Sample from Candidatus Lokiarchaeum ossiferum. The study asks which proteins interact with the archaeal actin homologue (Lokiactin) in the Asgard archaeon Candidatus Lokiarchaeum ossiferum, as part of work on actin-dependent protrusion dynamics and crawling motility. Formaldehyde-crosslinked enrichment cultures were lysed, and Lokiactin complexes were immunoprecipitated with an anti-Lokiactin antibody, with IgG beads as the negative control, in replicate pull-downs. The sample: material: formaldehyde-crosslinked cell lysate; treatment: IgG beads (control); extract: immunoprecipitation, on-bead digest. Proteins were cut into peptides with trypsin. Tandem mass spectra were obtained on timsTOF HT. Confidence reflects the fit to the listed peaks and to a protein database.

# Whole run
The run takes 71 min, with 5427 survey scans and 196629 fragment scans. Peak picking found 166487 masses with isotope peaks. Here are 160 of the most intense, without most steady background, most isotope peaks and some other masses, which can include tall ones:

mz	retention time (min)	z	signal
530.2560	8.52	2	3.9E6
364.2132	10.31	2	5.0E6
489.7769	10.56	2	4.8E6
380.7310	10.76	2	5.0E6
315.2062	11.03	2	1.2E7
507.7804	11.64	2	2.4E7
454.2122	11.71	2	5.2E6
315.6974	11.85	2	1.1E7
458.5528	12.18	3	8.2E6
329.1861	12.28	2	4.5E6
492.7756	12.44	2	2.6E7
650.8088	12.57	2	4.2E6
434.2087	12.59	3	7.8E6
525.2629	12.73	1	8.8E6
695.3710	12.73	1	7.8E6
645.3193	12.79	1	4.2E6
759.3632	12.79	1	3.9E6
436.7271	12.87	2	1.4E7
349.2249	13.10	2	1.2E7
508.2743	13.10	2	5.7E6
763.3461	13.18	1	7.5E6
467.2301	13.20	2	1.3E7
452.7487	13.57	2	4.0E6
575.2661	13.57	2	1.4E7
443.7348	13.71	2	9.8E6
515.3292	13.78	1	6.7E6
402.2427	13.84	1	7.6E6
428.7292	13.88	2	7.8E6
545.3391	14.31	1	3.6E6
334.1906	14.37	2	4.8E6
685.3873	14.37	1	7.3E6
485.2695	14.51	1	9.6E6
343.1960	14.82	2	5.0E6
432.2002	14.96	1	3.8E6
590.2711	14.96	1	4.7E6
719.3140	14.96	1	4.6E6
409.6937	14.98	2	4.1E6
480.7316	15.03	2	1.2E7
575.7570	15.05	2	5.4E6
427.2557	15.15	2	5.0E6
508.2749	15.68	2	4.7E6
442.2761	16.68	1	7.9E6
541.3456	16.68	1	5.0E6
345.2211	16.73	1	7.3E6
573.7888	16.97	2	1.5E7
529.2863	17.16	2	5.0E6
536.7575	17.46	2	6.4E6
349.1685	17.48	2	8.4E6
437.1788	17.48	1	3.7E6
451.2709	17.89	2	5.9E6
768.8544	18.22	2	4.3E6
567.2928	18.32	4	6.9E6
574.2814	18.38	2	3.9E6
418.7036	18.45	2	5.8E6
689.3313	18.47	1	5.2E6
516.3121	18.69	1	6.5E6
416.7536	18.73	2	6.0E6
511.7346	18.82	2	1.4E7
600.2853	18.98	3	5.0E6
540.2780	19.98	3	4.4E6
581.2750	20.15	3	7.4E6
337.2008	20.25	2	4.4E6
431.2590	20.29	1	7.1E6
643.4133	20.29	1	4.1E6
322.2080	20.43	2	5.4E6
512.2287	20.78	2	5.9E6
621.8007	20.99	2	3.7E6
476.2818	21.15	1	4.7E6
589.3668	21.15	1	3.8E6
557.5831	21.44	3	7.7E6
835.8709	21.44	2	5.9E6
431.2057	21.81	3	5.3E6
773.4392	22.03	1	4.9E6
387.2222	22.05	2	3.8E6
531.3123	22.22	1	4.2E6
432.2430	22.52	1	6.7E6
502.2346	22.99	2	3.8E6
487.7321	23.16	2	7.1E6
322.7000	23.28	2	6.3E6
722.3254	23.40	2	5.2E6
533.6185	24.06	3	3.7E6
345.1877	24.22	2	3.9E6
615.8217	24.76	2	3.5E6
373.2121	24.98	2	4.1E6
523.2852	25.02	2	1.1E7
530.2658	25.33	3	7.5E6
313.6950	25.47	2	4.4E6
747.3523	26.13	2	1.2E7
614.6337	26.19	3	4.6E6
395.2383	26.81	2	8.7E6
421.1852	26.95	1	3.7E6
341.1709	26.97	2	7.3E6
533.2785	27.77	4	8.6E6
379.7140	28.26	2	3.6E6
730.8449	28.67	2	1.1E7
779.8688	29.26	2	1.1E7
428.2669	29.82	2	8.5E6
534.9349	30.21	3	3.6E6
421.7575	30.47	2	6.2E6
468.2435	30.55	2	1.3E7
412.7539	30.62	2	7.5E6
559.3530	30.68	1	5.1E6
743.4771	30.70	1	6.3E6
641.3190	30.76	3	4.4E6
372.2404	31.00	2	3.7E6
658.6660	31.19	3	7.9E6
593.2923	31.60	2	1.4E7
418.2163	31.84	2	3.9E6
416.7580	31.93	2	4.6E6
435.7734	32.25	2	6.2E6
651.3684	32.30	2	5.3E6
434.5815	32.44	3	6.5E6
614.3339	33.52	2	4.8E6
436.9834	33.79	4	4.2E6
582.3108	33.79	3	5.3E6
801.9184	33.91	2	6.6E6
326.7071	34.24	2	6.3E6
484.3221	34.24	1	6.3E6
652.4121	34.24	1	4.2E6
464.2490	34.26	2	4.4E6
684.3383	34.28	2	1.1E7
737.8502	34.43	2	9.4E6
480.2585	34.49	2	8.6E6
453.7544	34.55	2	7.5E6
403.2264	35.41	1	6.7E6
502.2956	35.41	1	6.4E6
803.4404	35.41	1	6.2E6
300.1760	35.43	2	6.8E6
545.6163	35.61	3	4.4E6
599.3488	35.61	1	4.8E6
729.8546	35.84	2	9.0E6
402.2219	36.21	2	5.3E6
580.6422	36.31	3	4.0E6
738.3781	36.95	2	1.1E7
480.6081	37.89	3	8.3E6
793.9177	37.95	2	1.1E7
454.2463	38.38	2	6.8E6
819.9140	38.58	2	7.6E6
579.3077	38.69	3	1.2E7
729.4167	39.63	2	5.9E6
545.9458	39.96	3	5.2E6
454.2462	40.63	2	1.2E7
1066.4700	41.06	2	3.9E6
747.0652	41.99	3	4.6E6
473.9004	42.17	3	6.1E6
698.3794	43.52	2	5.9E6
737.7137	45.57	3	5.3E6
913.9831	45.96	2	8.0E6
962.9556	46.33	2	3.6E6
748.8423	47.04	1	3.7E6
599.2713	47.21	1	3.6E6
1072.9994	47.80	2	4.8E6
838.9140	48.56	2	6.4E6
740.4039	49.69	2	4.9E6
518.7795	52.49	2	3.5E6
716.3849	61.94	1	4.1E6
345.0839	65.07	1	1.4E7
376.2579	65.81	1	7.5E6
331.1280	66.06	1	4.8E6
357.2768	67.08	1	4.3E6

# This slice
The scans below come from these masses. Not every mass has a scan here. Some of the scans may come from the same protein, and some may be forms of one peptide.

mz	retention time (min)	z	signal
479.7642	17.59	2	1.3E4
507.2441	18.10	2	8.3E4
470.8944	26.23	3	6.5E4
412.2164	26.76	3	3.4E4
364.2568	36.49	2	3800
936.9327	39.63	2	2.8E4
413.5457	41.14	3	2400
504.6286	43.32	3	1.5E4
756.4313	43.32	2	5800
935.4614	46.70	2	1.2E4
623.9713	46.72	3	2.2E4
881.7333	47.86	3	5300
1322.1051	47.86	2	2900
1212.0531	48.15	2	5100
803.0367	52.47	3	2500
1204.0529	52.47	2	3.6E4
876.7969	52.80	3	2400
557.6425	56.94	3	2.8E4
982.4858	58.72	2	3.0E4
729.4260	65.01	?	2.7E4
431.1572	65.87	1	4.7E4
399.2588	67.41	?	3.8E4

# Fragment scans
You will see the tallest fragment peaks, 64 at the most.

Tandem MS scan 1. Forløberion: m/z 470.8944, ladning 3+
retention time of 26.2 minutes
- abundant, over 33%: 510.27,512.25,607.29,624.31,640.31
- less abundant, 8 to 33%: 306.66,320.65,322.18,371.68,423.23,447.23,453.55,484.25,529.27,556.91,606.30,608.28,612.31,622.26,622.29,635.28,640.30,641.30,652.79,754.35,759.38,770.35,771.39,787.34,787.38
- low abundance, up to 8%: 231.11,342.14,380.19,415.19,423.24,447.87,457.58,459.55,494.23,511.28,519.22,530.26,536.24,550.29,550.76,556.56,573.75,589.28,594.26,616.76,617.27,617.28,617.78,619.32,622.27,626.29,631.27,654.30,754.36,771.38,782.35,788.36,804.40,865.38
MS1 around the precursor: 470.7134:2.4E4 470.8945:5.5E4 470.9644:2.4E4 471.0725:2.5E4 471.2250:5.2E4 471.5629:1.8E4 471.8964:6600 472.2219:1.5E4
Assignments:
y_2 +FR	322.18
y_3 +T	423.23
y_4 +S	510.27
y_5 +N	624.31
y_6 +F	771.38
b_4	512.25
b_5 +Q	640.31
b_5^2	320.65
b_6 +F	787.38
y_5-H2O	606.30
y_5-NH3	607.29
y_6-NH3	754.35
b_4-H2O	494.23
b_5-H2O	622.29
b_6-NH3	770.35
b_9-H2O^2	536.24
a_4	484.25
a_5	612.31
a_6	759.38
EQFN internal	519.22
Top hit: PREEQFNSTFR (confidence 99%)

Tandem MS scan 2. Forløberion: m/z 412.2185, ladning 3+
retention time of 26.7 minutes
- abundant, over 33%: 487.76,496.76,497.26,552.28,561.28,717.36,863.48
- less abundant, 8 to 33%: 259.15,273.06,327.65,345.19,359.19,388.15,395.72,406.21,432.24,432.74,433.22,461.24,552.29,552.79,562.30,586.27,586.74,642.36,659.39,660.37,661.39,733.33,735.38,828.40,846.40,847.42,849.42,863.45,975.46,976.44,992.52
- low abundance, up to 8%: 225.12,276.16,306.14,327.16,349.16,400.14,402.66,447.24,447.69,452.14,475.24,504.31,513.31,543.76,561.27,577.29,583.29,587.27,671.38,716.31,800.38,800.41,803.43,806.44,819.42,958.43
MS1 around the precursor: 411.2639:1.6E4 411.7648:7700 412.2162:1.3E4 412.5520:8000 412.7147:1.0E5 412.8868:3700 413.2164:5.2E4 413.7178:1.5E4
Assignments:
y_2 +EK	276.16
y_5 +NRI	659.39
y_6 +F	806.44
y_7 +G	863.48
y_7^2	432.24
y_8 +E	992.52
y_8^2	496.76
y_9^2 +E	561.28
b_7	846.40
y_5-NH3	642.36
y_8-H2O^2	487.76
y_9-H2O^2	552.28
b_2-H2O	225.12
b_7-H2O	828.40
precursor-H2O^3	406.21
GFNR internal	475.24
y_8^2 isotope	497.26
Top hit: LEEGFNRIEK (confidence 99%)
From: Aromatic-amino-acid aminotransferase 2 (NEF87_002444, A0ABY6HUD6)

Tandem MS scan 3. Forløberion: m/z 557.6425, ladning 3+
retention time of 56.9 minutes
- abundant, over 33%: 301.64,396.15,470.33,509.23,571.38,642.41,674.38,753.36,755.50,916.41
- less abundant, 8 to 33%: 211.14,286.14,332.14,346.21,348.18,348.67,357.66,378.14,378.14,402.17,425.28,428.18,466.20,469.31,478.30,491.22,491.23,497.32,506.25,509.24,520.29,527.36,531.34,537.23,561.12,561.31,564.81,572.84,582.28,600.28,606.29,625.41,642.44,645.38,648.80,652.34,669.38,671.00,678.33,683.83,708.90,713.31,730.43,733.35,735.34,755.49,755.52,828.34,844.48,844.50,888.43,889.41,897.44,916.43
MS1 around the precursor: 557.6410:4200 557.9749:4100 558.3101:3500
Assignments:
y_4	470.33
y_5 +T	571.38
y_6 +A	642.41
y_7 +I	755.50
b_3 +EEH	396.15
b_4 +I	509.23
b_5 +P	606.29
b_6 +F	753.36
b_7 +Y	916.41
y_10-H2O^2	572.84
b_3-H2O	378.14
b_4-H2O	491.23
b_6-H2O	735.34
b_8-H2O^2	506.25
a_7	888.43
Top hit: EEHIPFYIATPLLK (confidence 99%)
From: Ribose 1,5-bisphosphate isomerase (NEF87_003641, A0ABY6HXR0)

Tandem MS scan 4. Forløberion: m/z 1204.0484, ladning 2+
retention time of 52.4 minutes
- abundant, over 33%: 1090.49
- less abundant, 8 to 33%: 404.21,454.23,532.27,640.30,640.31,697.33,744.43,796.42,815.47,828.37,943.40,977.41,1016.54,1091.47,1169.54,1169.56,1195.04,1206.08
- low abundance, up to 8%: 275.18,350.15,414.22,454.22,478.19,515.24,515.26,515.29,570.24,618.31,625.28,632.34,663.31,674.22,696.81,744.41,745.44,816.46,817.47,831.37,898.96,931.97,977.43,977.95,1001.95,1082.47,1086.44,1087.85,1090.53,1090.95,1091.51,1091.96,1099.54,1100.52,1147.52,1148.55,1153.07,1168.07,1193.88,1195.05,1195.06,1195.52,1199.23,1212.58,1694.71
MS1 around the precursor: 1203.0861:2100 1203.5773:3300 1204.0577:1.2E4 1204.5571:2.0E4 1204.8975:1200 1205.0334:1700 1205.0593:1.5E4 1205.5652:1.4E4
Assignments:
y_2 +QK	275.18
y_3 +E	404.21
y_4 +Q	532.27
y_6 +LV	744.43
y_7 +A	815.47
y_9 +SN	1016.54
y_17^2	977.43
y_19^2 +PE	1090.49
y_20^2 +N	1147.52
b_4	454.23
b_5 +W	640.31
b_6 +G	697.33
b_7 +M	828.37
b_8 +D	943.40
y_4-NH3	515.24
precursor-H2O^2	1195.04
precursor-NH3^2	1195.52
Top hit: LNPEWGMDGDEFSNALVQEQK (confidence 99%)
From: Aromatic-amino-acid aminotransferase 2 (NEF87_002444, A0ABY6HUD6)

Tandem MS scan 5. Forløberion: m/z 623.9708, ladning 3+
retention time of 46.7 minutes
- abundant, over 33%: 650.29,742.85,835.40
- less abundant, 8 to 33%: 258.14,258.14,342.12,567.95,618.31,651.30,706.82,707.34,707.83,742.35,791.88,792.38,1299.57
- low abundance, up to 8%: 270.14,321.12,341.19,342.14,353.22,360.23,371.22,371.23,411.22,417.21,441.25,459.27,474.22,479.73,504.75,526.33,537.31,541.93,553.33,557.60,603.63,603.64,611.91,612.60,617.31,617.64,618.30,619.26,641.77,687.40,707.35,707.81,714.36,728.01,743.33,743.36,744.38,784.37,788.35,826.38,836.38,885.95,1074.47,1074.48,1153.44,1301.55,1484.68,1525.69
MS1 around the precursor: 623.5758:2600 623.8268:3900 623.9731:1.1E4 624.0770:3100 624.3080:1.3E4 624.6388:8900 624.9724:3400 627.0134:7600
Assignments:
y_4	537.31
y_7^2 +FC(cam)N	479.73
y_10 +PED	1299.57
y_10^2	650.29
y_11^2 +L	706.82
y_12^2 +A	742.35
y_13^2 +V	791.88
y_14^2 +S	835.40
y_10-NH3^2	641.77
y_14-H2O^2	826.38
b_6-H2O	553.33
precursor-NH3^3	618.30
SVA internal	258.14
SVAL internal	371.23
y_12^2 isotope	742.85
Top hit: TVSVALPEDFC(cam)NDFKK (confidence 90%)
From: Uncharacterized protein (NEF87_003476, A0ABY6HX84)

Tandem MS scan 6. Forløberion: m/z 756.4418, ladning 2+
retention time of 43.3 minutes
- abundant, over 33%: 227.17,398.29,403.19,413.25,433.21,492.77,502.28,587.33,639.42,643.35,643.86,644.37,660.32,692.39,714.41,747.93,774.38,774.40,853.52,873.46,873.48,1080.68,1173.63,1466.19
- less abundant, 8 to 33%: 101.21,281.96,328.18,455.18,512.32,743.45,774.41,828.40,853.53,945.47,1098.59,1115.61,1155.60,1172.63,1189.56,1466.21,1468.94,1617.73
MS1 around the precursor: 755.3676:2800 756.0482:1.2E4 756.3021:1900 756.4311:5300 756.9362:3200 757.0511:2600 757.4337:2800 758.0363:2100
Assignments:
y_3 +EER	433.21
y_6 +DLI	774.40
y_7 +V	873.46
y_9 +NK	1115.61
y_10 +G	1172.63
y_11^2 +L	643.35
b_6	639.42
b_8 +VD	853.52
y_8-NH3^2	492.77
y_9-NH3	1098.59
y_10-NH3	1155.60
precursor-NH3^2	747.93
VDL internal	328.18
LGNK internal	413.25
Top hit: ILLGNKVDLIEER (confidence 99%)
From: GTP-binding protein (NEF87_004027, A0ABY6HY04)

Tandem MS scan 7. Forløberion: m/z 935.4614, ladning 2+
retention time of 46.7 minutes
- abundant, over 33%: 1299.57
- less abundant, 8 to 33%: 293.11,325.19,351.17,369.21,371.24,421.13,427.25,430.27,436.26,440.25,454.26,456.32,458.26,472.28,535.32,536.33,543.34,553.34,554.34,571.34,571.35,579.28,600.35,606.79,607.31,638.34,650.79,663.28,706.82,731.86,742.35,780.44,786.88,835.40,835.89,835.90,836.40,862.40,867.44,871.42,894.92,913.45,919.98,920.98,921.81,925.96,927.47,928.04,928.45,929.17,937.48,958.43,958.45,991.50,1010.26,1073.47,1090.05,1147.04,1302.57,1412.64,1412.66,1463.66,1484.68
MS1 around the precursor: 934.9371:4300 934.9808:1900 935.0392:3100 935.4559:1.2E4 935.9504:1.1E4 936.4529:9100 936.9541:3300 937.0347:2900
The same neutral mass as scan 5, at another charge and at about the same time. Shared peaks include scan 5's y_10, y_11^2, y_12^2 and y_14^2.
Assignments:
y_7	958.45
y_8 +D	1073.47
y_10 +PE	1299.57
y_11 +L	1412.66
y_11^2	706.82
y_12^2 +A	742.35
y_14^2 +SV	835.40
b_5	458.26
b_6 +L	571.35
b_15^2	862.40
b_4-H2O	369.21
b_5-H2O	440.25
b_6-H2O	553.34
a_5	430.27
y_14^2 isotope	835.90
Top hit: TVSVALPEDFC(cam)NDFKK (confidence 90%)
From: Uncharacterized protein (NEF87_003476, A0ABY6HX84)

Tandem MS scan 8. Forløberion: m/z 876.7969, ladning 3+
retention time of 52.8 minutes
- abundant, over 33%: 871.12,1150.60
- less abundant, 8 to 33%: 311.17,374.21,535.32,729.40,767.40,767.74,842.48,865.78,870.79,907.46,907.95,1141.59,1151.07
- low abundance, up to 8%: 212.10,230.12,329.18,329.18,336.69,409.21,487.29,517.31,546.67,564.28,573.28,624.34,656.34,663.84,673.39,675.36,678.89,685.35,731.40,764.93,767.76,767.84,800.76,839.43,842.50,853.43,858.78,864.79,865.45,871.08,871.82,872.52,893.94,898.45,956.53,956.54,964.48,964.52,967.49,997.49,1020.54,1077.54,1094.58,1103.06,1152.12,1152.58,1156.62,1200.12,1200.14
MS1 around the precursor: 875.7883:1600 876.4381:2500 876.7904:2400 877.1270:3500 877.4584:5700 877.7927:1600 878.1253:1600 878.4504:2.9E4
Assignments:
y_4	535.32
y_5^2 +H	336.69
y_6 +G	729.40
y_7 +I	842.48
y_8 +N	956.53
y_17^2	907.46
y_19^2 +II	1020.54
y_21^2 +PY	1150.60
y_21^3	767.40
y_22^2 +V	1200.12
b_2 +QT	230.12
b_3 +V	329.18
b_10	1156.62
b_17^2	893.94
y_4-H2O	517.31
y_17-H2O^2	898.45
y_21-H2O^2	1141.59
b_3-H2O	311.17
b_4-NH3	409.21
b_6-NH3	685.35
precursor-H2O^3	870.79
precursor-NH3^3	871.12
PYI internal	374.21
PYII internal	487.29
y_21^3 isotope	767.74
Top hit: QTVPYIIHFGGDGSTVNIGHQFLK (confidence 90%)
From: Thiamine pyrophosphate enzyme TPP-binding domain-containing protein (NEF87_002873, A0ABY6HSV5)

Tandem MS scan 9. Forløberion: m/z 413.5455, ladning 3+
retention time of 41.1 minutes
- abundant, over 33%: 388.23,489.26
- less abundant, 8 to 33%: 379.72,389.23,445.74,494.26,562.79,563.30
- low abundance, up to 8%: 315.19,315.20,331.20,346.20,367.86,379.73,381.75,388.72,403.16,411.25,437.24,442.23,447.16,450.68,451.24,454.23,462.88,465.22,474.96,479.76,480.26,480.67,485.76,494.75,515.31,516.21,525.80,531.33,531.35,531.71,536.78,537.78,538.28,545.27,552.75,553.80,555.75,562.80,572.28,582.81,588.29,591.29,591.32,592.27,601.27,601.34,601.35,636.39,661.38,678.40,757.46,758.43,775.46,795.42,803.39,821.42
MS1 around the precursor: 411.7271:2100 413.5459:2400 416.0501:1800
Assignments:
y_4	531.33
y_5 +F	678.40
y_6 +P	775.46
y_6^2	388.23
y_7^2 +D	445.74
y_8^2 +S	489.26
y_9^2 +F	562.79
y_10^2 +G	591.32
y_5-NH3	661.38
y_5-NH3^2	331.20
y_6-H2O	757.46
y_6-NH3	758.43
y_6-NH3^2	379.72
y_7-NH3^2	437.24
y_8-H2O^2	480.26
y_9-H2O^2	553.80
Top hit: GGFSDPFSLRR (confidence 99%)
From: VCBS repeat-containing protein (NEF87_004126, A0ABY6HWT4)

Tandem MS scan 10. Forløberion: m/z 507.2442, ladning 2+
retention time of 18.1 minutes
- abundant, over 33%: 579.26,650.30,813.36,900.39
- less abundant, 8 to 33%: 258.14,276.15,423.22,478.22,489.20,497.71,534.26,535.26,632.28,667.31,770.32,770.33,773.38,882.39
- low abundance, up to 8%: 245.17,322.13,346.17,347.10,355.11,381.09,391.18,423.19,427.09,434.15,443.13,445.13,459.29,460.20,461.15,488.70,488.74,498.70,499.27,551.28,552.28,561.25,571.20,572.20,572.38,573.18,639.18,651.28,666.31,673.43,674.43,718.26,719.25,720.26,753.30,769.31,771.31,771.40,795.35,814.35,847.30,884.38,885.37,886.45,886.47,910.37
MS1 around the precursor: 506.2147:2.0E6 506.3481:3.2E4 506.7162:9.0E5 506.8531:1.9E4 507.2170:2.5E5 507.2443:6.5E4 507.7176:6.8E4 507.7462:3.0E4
Assignments:
y_2 +EK	276.15
y_3 +D	391.18
y_4 +S	478.22
y_5 +T	579.26
y_6 +A	650.30
y_7 +Y	813.36
y_8 +S	900.39
y_4-H2O	460.20
y_5-H2O	561.25
y_6-H2O	632.28
y_7-H2O	795.35
y_8-H2O	882.39
b_3-H2O	346.17
SYAT internal	423.19
Top hit: ISYATSDEK (confidence 99%)
From: Aromatic-amino-acid aminotransferase 2 (NEF87_002444, A0ABY6HUD6)

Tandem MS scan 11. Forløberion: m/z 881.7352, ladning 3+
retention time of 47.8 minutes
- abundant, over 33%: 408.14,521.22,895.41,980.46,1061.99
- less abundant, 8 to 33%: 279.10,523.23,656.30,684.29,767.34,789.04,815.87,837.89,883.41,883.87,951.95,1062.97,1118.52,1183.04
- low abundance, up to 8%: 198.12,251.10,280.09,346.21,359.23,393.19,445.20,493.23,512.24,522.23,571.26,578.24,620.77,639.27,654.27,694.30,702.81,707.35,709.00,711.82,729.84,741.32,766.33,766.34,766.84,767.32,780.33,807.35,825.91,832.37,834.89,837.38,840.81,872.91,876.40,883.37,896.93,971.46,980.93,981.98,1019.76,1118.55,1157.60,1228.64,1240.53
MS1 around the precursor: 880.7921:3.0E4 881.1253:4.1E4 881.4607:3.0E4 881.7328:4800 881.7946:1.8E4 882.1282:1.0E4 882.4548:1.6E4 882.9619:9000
Assignments:
y_3 +AQK	346.21
y_10	1157.60
y_11 +A	1228.64
y_15^2	837.89
y_16^2 +D	895.41
y_17^2 +I	951.95
y_18^2 +G	980.46
y_19^2 +Y	1061.99
y_20^2 +L	1118.52
y_21^2 +E	1183.04
y_21^3	789.04
b_2 +DY	279.10
b_3 +E	408.14
b_4 +L	521.22
b_5 +Y	684.29
b_6 +G	741.32
y_18-H2O^2	971.46
b_22-NH3^2	1240.53
a_2	251.10
a_4	493.23
Top hit: DYELYGIDSDDEALQSAHQFAQK (confidence 90%)
From: Ubiquinone biosynthesis O-methyltransferase, mitochondrial (NEF87_001614, A0ABY6HS85)

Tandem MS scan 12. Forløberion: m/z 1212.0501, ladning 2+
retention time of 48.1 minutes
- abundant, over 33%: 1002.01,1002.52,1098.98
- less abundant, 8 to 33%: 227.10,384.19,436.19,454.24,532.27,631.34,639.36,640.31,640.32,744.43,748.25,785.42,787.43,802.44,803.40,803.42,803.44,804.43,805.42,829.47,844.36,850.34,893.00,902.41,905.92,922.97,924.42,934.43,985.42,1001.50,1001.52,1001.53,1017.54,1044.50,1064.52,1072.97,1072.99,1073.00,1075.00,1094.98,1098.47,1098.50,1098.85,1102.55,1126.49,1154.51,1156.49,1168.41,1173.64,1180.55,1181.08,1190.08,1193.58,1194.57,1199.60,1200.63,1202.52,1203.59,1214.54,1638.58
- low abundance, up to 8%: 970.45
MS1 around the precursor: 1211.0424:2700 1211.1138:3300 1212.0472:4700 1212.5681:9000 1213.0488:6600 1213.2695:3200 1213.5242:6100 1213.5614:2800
Compared with scan 4, this peptide measures about 16.00 Da heavier. Shared peaks include that scan's b_4, b_5, y_4 and y_6. Moved by the same mass, divided by the ion's charge: that scan's b_7 to 844.36, y_17^2 to 985.42, y_19^2 to 1098.47.
Assignments:
y_4	532.27
y_5 +V	631.34
y_6 +L	744.43
y_17^2	985.42
y_19^2 +PE	1098.47
b_4	454.24
b_5 +W	640.31
b_7 +GM(ox)	844.36
Top hit: LNPEWGM(ox)DGDEFSNALVQEQK (confidence 90%)
From: Aromatic-amino-acid aminotransferase 2 (NEF87_002444, A0ABY6HUD6)

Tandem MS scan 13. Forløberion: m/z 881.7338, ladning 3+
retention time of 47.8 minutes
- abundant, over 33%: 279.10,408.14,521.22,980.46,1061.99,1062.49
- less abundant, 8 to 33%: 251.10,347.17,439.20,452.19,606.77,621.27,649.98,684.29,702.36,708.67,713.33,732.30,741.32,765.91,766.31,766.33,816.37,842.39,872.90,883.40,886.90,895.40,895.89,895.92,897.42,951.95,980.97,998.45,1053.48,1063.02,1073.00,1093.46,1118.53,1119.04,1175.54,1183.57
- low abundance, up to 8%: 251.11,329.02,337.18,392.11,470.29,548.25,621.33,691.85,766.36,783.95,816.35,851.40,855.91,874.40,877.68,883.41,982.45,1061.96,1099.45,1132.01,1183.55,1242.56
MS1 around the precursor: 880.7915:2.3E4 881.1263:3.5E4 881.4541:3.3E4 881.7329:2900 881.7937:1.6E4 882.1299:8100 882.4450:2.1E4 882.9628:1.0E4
The same precursor as scan 11 and at about the same time. Recurring here: scan 11's b_4, b_5, b_6, y_16^2, y_17^2, y_18^2, y_19^2 and y_20^2.
Assignments:
y_5	621.33
y_16^2	895.40
y_17^2 +I	951.95
y_18^2 +G	980.46
y_19^2 +Y	1061.99
y_20^2 +L	1118.53
b_2 +DY	279.10
b_3 +E	408.14
b_4 +L	521.22
b_5 +Y	684.29
b_6 +G	741.32
y_16-NH3^2	886.90
y_19-NH3^2	1053.48
a_2	251.10
y_19^2 isotope	1062.49
y_20^2 isotope	1119.04
Top hit: DYELYGIDSDDEALQSAHQFAQK (confidence 90%)
From: Ubiquinone biosynthesis O-methyltransferase, mitochondrial (NEF87_001614, A0ABY6HS85)

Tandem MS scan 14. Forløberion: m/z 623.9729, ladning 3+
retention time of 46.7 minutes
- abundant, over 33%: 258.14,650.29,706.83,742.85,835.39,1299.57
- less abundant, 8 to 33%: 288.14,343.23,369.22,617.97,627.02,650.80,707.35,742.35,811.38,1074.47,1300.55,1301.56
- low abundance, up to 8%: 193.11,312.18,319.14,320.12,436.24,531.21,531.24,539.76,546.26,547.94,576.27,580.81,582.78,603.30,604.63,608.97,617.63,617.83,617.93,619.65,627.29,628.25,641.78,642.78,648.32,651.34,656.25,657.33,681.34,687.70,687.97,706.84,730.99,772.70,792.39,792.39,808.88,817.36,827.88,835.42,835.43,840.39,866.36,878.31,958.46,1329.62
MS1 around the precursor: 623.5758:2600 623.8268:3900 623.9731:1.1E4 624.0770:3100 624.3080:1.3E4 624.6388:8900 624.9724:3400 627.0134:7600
Same precursor as scan 5 and at about the same time. The peaks in common include that scan's y_10, y_10^2, y_11^2, y_12^2 and y_14^2.
Assignments:
y_5	651.34
y_6 +C(cam)	811.38
y_7 +F	958.46
y_10 +PED	1299.57
y_10^2	650.29
y_11^2 +L	706.83
y_12^2 +A	742.35
y_14^2 +SV	835.39
y_10-NH3^2	641.78
b_4-H2O	369.22
precursor-H2O^3	617.97
SVA internal	258.14
y_12^2 isotope	742.85
Top hit: TVSVALPEDFC(cam)NDFKK (confidence 90%)
From: Uncharacterized protein (NEF87_003476, A0ABY6HX84)

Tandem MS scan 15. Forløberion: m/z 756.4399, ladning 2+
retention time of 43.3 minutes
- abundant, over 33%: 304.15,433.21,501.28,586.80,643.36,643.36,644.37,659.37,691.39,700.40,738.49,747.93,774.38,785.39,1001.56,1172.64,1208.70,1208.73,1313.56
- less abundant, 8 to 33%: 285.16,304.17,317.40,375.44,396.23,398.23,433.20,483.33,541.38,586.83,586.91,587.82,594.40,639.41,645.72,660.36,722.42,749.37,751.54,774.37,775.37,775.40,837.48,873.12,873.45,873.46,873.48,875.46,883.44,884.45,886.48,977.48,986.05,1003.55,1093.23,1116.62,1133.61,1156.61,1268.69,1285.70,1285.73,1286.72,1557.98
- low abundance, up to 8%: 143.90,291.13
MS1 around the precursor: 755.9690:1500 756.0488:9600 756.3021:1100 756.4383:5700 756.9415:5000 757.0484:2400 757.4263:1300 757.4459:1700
The same precursor as scan 6 and at about the same time. The peaks in common include scan 6's b_6, y_3, y_6, y_7, y_10 and y_11^2.
Assignments:
y_2 +ER	304.17
y_3 +E	433.21
y_5 +LI	659.37
y_6 +D	774.38
y_7 +V	873.46
y_8 +K	1001.56
y_8^2	501.28
y_10 +GN	1172.64
y_10^2	586.83
y_11 +L	1285.70
y_11^2	643.36
b_6	639.41
b_7 +V	738.49
b_11	1208.73
y_11-NH3	1268.69
y_12-NH3^2	691.39
precursor-NH3^2	747.93
LGN internal	285.16
Top hit: ILLGNKVDLIEER (confidence 99%)
From: GTP-binding protein (NEF87_004027, A0ABY6HY04)

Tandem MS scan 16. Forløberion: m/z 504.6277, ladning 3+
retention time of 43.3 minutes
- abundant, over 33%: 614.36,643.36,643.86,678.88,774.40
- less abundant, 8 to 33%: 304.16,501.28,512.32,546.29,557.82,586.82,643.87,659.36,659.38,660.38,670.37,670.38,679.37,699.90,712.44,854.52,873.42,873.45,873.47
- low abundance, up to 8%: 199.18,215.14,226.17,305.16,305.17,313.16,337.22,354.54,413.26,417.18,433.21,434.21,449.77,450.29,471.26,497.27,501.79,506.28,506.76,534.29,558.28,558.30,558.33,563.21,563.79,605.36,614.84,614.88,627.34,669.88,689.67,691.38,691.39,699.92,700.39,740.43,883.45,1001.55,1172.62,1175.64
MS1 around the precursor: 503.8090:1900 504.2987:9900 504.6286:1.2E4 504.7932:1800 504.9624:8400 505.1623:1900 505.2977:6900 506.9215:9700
The same neutral mass as scan 15, in a different charge state and at about the same time. Recurring here: scan 15's y_5, y_6, y_7, y_8, y_8^2, y_10, y_10^2 and y_11^2.
Assignments:
y_2 +ER	304.16
y_3 +E	433.21
y_4 +I	546.29
y_5 +L	659.38
y_6 +D	774.40
y_7 +V	873.47
y_8 +K	1001.55
y_8^2	501.28
y_9^2 +N	558.30
y_10 +G	1172.62
y_10^2	586.82
y_11^2 +L	643.36
y_12^2 +L	699.90
y_12-NH3^2	691.39
b_12-H2O^2	660.38
a_2	199.18
Top hit: ILLGNKVDLIEER (confidence 99%)
From: GTP-binding protein (NEF87_004027, A0ABY6HY04)

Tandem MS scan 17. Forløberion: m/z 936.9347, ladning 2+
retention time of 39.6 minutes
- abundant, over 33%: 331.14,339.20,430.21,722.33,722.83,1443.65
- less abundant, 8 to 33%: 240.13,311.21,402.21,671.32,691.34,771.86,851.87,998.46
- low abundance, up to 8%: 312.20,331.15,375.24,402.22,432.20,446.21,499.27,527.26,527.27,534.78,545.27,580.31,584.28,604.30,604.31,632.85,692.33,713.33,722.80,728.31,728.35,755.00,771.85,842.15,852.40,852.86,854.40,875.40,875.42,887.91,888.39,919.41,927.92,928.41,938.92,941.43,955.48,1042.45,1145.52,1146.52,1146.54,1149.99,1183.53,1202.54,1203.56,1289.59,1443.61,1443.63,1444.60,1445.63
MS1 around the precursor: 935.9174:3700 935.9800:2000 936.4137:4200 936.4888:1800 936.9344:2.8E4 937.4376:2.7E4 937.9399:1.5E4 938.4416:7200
Assignments:
y_3 +SLR	375.24
y_5 +ND	604.30
y_6 +S	691.34
y_7 +Y	854.40
y_8 +S	941.43
y_9 +G	998.46
y_10 +F	1145.52
y_11 +G	1202.54
y_12 +S	1289.59
y_14 +PG	1443.65
y_14^2	722.33
y_15^2 +V	771.86
y_16^2 +C(cam)	851.87
b_3 +VAC(cam)	331.14
b_4 +V	430.21
b_5 +P	527.26
b_6 +G	584.28
b_7 +S	671.32
b_8 +G	728.35
b_9 +F	875.40
y_14-H2O^2	713.33
a_4	402.22
a_5	499.27
precursor-H2O^2	927.92
precursor-NH3^2	928.41
y_14^2 isotope	722.83
y_10 isotope	1146.52
Top hit: VAC(cam)VPGSGFGSYSNDSLR (confidence 99%)
From: Aromatic-amino-acid aminotransferase 2 (NEF87_002444, A0ABY6HUD6)

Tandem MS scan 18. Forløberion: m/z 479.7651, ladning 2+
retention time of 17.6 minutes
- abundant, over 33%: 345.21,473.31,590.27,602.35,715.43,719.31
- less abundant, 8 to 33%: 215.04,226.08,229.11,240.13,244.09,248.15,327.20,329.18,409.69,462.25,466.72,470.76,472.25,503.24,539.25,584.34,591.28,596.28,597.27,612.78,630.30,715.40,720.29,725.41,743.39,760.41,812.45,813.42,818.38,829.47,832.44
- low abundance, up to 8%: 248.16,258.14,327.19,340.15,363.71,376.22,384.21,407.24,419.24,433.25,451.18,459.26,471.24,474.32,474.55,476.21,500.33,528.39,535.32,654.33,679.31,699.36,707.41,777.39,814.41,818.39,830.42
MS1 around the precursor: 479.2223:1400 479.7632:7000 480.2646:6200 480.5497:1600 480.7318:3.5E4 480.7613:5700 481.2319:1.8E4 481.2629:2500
Assignments:
y_2 +TK	248.16
y_3 +P	345.21
y_4 +K	473.31
y_5 +E	602.35
y_6 +L	715.43
y_7 +N	829.47
b_2 +(ac)-SN	244.09
y_3-H2O	327.20
y_5-H2O	584.34
y_7-NH3	812.45
b_2-H2O	226.08
b_3-NH3	340.15
a_3	329.18
precursor-H2O^2	470.76
precursor-NH3^2	471.24
Top hit: (ac)-SNLEKPTK (confidence 99%)
From: VIT family protein (NEF87_004132, A0ABY6HYA2)

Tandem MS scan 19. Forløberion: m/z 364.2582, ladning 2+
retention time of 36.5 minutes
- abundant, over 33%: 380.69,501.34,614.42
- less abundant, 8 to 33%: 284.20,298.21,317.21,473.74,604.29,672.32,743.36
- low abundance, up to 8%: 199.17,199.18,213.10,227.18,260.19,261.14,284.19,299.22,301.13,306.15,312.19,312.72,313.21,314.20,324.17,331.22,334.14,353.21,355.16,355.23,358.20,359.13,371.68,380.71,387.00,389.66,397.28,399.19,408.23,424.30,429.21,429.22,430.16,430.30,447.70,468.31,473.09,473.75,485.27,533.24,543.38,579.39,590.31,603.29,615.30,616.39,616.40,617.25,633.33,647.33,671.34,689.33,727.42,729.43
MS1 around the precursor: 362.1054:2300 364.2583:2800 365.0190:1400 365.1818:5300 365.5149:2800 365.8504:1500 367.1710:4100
Assignments:
y_3 +VAK	317.21
y_4 +L	430.30
y_5 +A	501.34
y_6 +L	614.42
b_2 +LL	227.18
b_3 +A	298.21
a_2	199.18
ALV internal	284.20
ALVA internal	355.23
Top hit: LLALVAK (confidence 75%); or something else (confidence 25%)
From: Ribose 1,5-bisphosphate isomerase (NEF87_003641, A0ABY6HXR0), if the peptide is right

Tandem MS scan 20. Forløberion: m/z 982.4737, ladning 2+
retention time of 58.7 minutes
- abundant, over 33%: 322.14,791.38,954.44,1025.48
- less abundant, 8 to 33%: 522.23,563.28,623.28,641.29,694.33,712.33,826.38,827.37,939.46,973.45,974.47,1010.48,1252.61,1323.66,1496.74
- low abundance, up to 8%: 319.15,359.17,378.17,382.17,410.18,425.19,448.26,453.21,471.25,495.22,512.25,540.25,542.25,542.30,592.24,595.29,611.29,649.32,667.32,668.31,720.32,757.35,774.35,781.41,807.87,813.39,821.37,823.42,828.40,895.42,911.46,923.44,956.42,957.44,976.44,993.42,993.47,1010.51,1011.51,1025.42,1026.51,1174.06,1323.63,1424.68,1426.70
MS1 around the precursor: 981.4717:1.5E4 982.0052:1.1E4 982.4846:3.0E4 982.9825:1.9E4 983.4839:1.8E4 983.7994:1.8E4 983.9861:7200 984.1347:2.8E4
Assignments:
y_4	448.26
y_5 +D	563.28
y_6 +M	694.33
y_7 +P	791.38
y_8 +Y	954.44
y_9 +A	1025.48
y_11 +NI	1252.61
y_12 +A	1323.63
y_13 +T	1424.68
b_3 +SAY	322.14
b_5 +FA	540.25
b_6 +T	641.29
b_7 +A	712.33
b_8 +N	826.38
b_9 +I	939.46
b_10 +A	1010.48
y_7-NH3	774.35
y_15-NH3^2	813.39
b_5-H2O	522.23
b_6-H2O	623.28
b_10-NH3	993.47
a_5	512.25
a_9	911.46
precursor-H2O^2	973.45
AYFA internal	453.21
Top hit: SAYFATANIAYPMDLMGK (confidence 99%)
From: Thiamine pyrophosphate enzyme TPP-binding domain-containing protein (NEF87_002873, A0ABY6HSV5)

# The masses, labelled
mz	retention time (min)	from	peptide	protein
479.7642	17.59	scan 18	(ac)-SNLEKPTK	VIT family protein (A0ABY6HYA2)
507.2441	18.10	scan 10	ISYATSDEK	Aromatic-amino-acid aminotransferase 2 (A0ABY6HUD6)
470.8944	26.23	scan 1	PREEQFNSTFR	-
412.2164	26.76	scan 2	LEEGFNRIEK	Aromatic-amino-acid aminotransferase 2 (A0ABY6HUD6)
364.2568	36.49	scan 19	LLALVAK (uncertain)	Ribose 1,5-bisphosphate isomerase (A0ABY6HXR0), if the peptide is right
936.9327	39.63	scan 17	VAC(cam)VPGSGFGSYSNDSLR	Aromatic-amino-acid aminotransferase 2 (A0ABY6HUD6)
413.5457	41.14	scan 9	GGFSDPFSLRR	VCBS repeat-containing protein (A0ABY6HWT4)
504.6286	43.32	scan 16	ILLGNKVDLIEER	GTP-binding protein (A0ABY6HY04)
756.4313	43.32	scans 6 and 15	ILLGNKVDLIEER	GTP-binding protein (A0ABY6HY04)
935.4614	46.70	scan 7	TVSVALPEDFC(cam)NDFKK	Uncharacterized protein (A0ABY6HX84)
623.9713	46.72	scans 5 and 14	TVSVALPEDFC(cam)NDFKK	Uncharacterized protein (A0ABY6HX84)
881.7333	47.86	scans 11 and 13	DYELYGIDSDDEALQSAHQFAQK	Ubiquinone biosynthesis O-methyltransferase, mitochondrial (A0ABY6HS85)
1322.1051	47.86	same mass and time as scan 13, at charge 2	DYELYGIDSDDEALQSAHQFAQK	Ubiquinone biosynthesis O-methyltransferase, mitochondrial (A0ABY6HS85)
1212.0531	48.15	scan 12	LNPEWGM(ox)DGDEFSNALVQEQK	Aromatic-amino-acid aminotransferase 2 (A0ABY6HUD6)
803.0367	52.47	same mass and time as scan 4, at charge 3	LNPEWGMDGDEFSNALVQEQK	Aromatic-amino-acid aminotransferase 2 (A0ABY6HUD6)
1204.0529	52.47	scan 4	LNPEWGMDGDEFSNALVQEQK	Aromatic-amino-acid aminotransferase 2 (A0ABY6HUD6)
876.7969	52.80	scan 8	QTVPYIIHFGGDGSTVNIGHQFLK	Thiamine pyrophosphate enzyme TPP-binding domain-containing protein (A0ABY6HSV5)
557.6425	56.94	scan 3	EEHIPFYIATPLLK	Ribose 1,5-bisphosphate isomerase (A0ABY6HXR0)
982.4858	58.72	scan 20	SAYFATANIAYPMDLMGK	Thiamine pyrophosphate enzyme TPP-binding domain-containing protein (A0ABY6HSV5)
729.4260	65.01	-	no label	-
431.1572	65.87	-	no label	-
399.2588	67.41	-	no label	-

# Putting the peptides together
- Scans 2, 4, 10, 12 and 17: 4 peptides of Aromatic-amino-acid aminotransferase 2 (NEF87_002444, A0ABY6HUD6). These scans cover residues 324-381 of its 389 residues.
- Scans 8 and 20: 2 peptides of Thiamine pyrophosphate enzyme TPP-binding domain-containing protein (NEF87_002873, A0ABY6HSV5). These scans cover residues 76-93 and 327-350 of its 369 residues.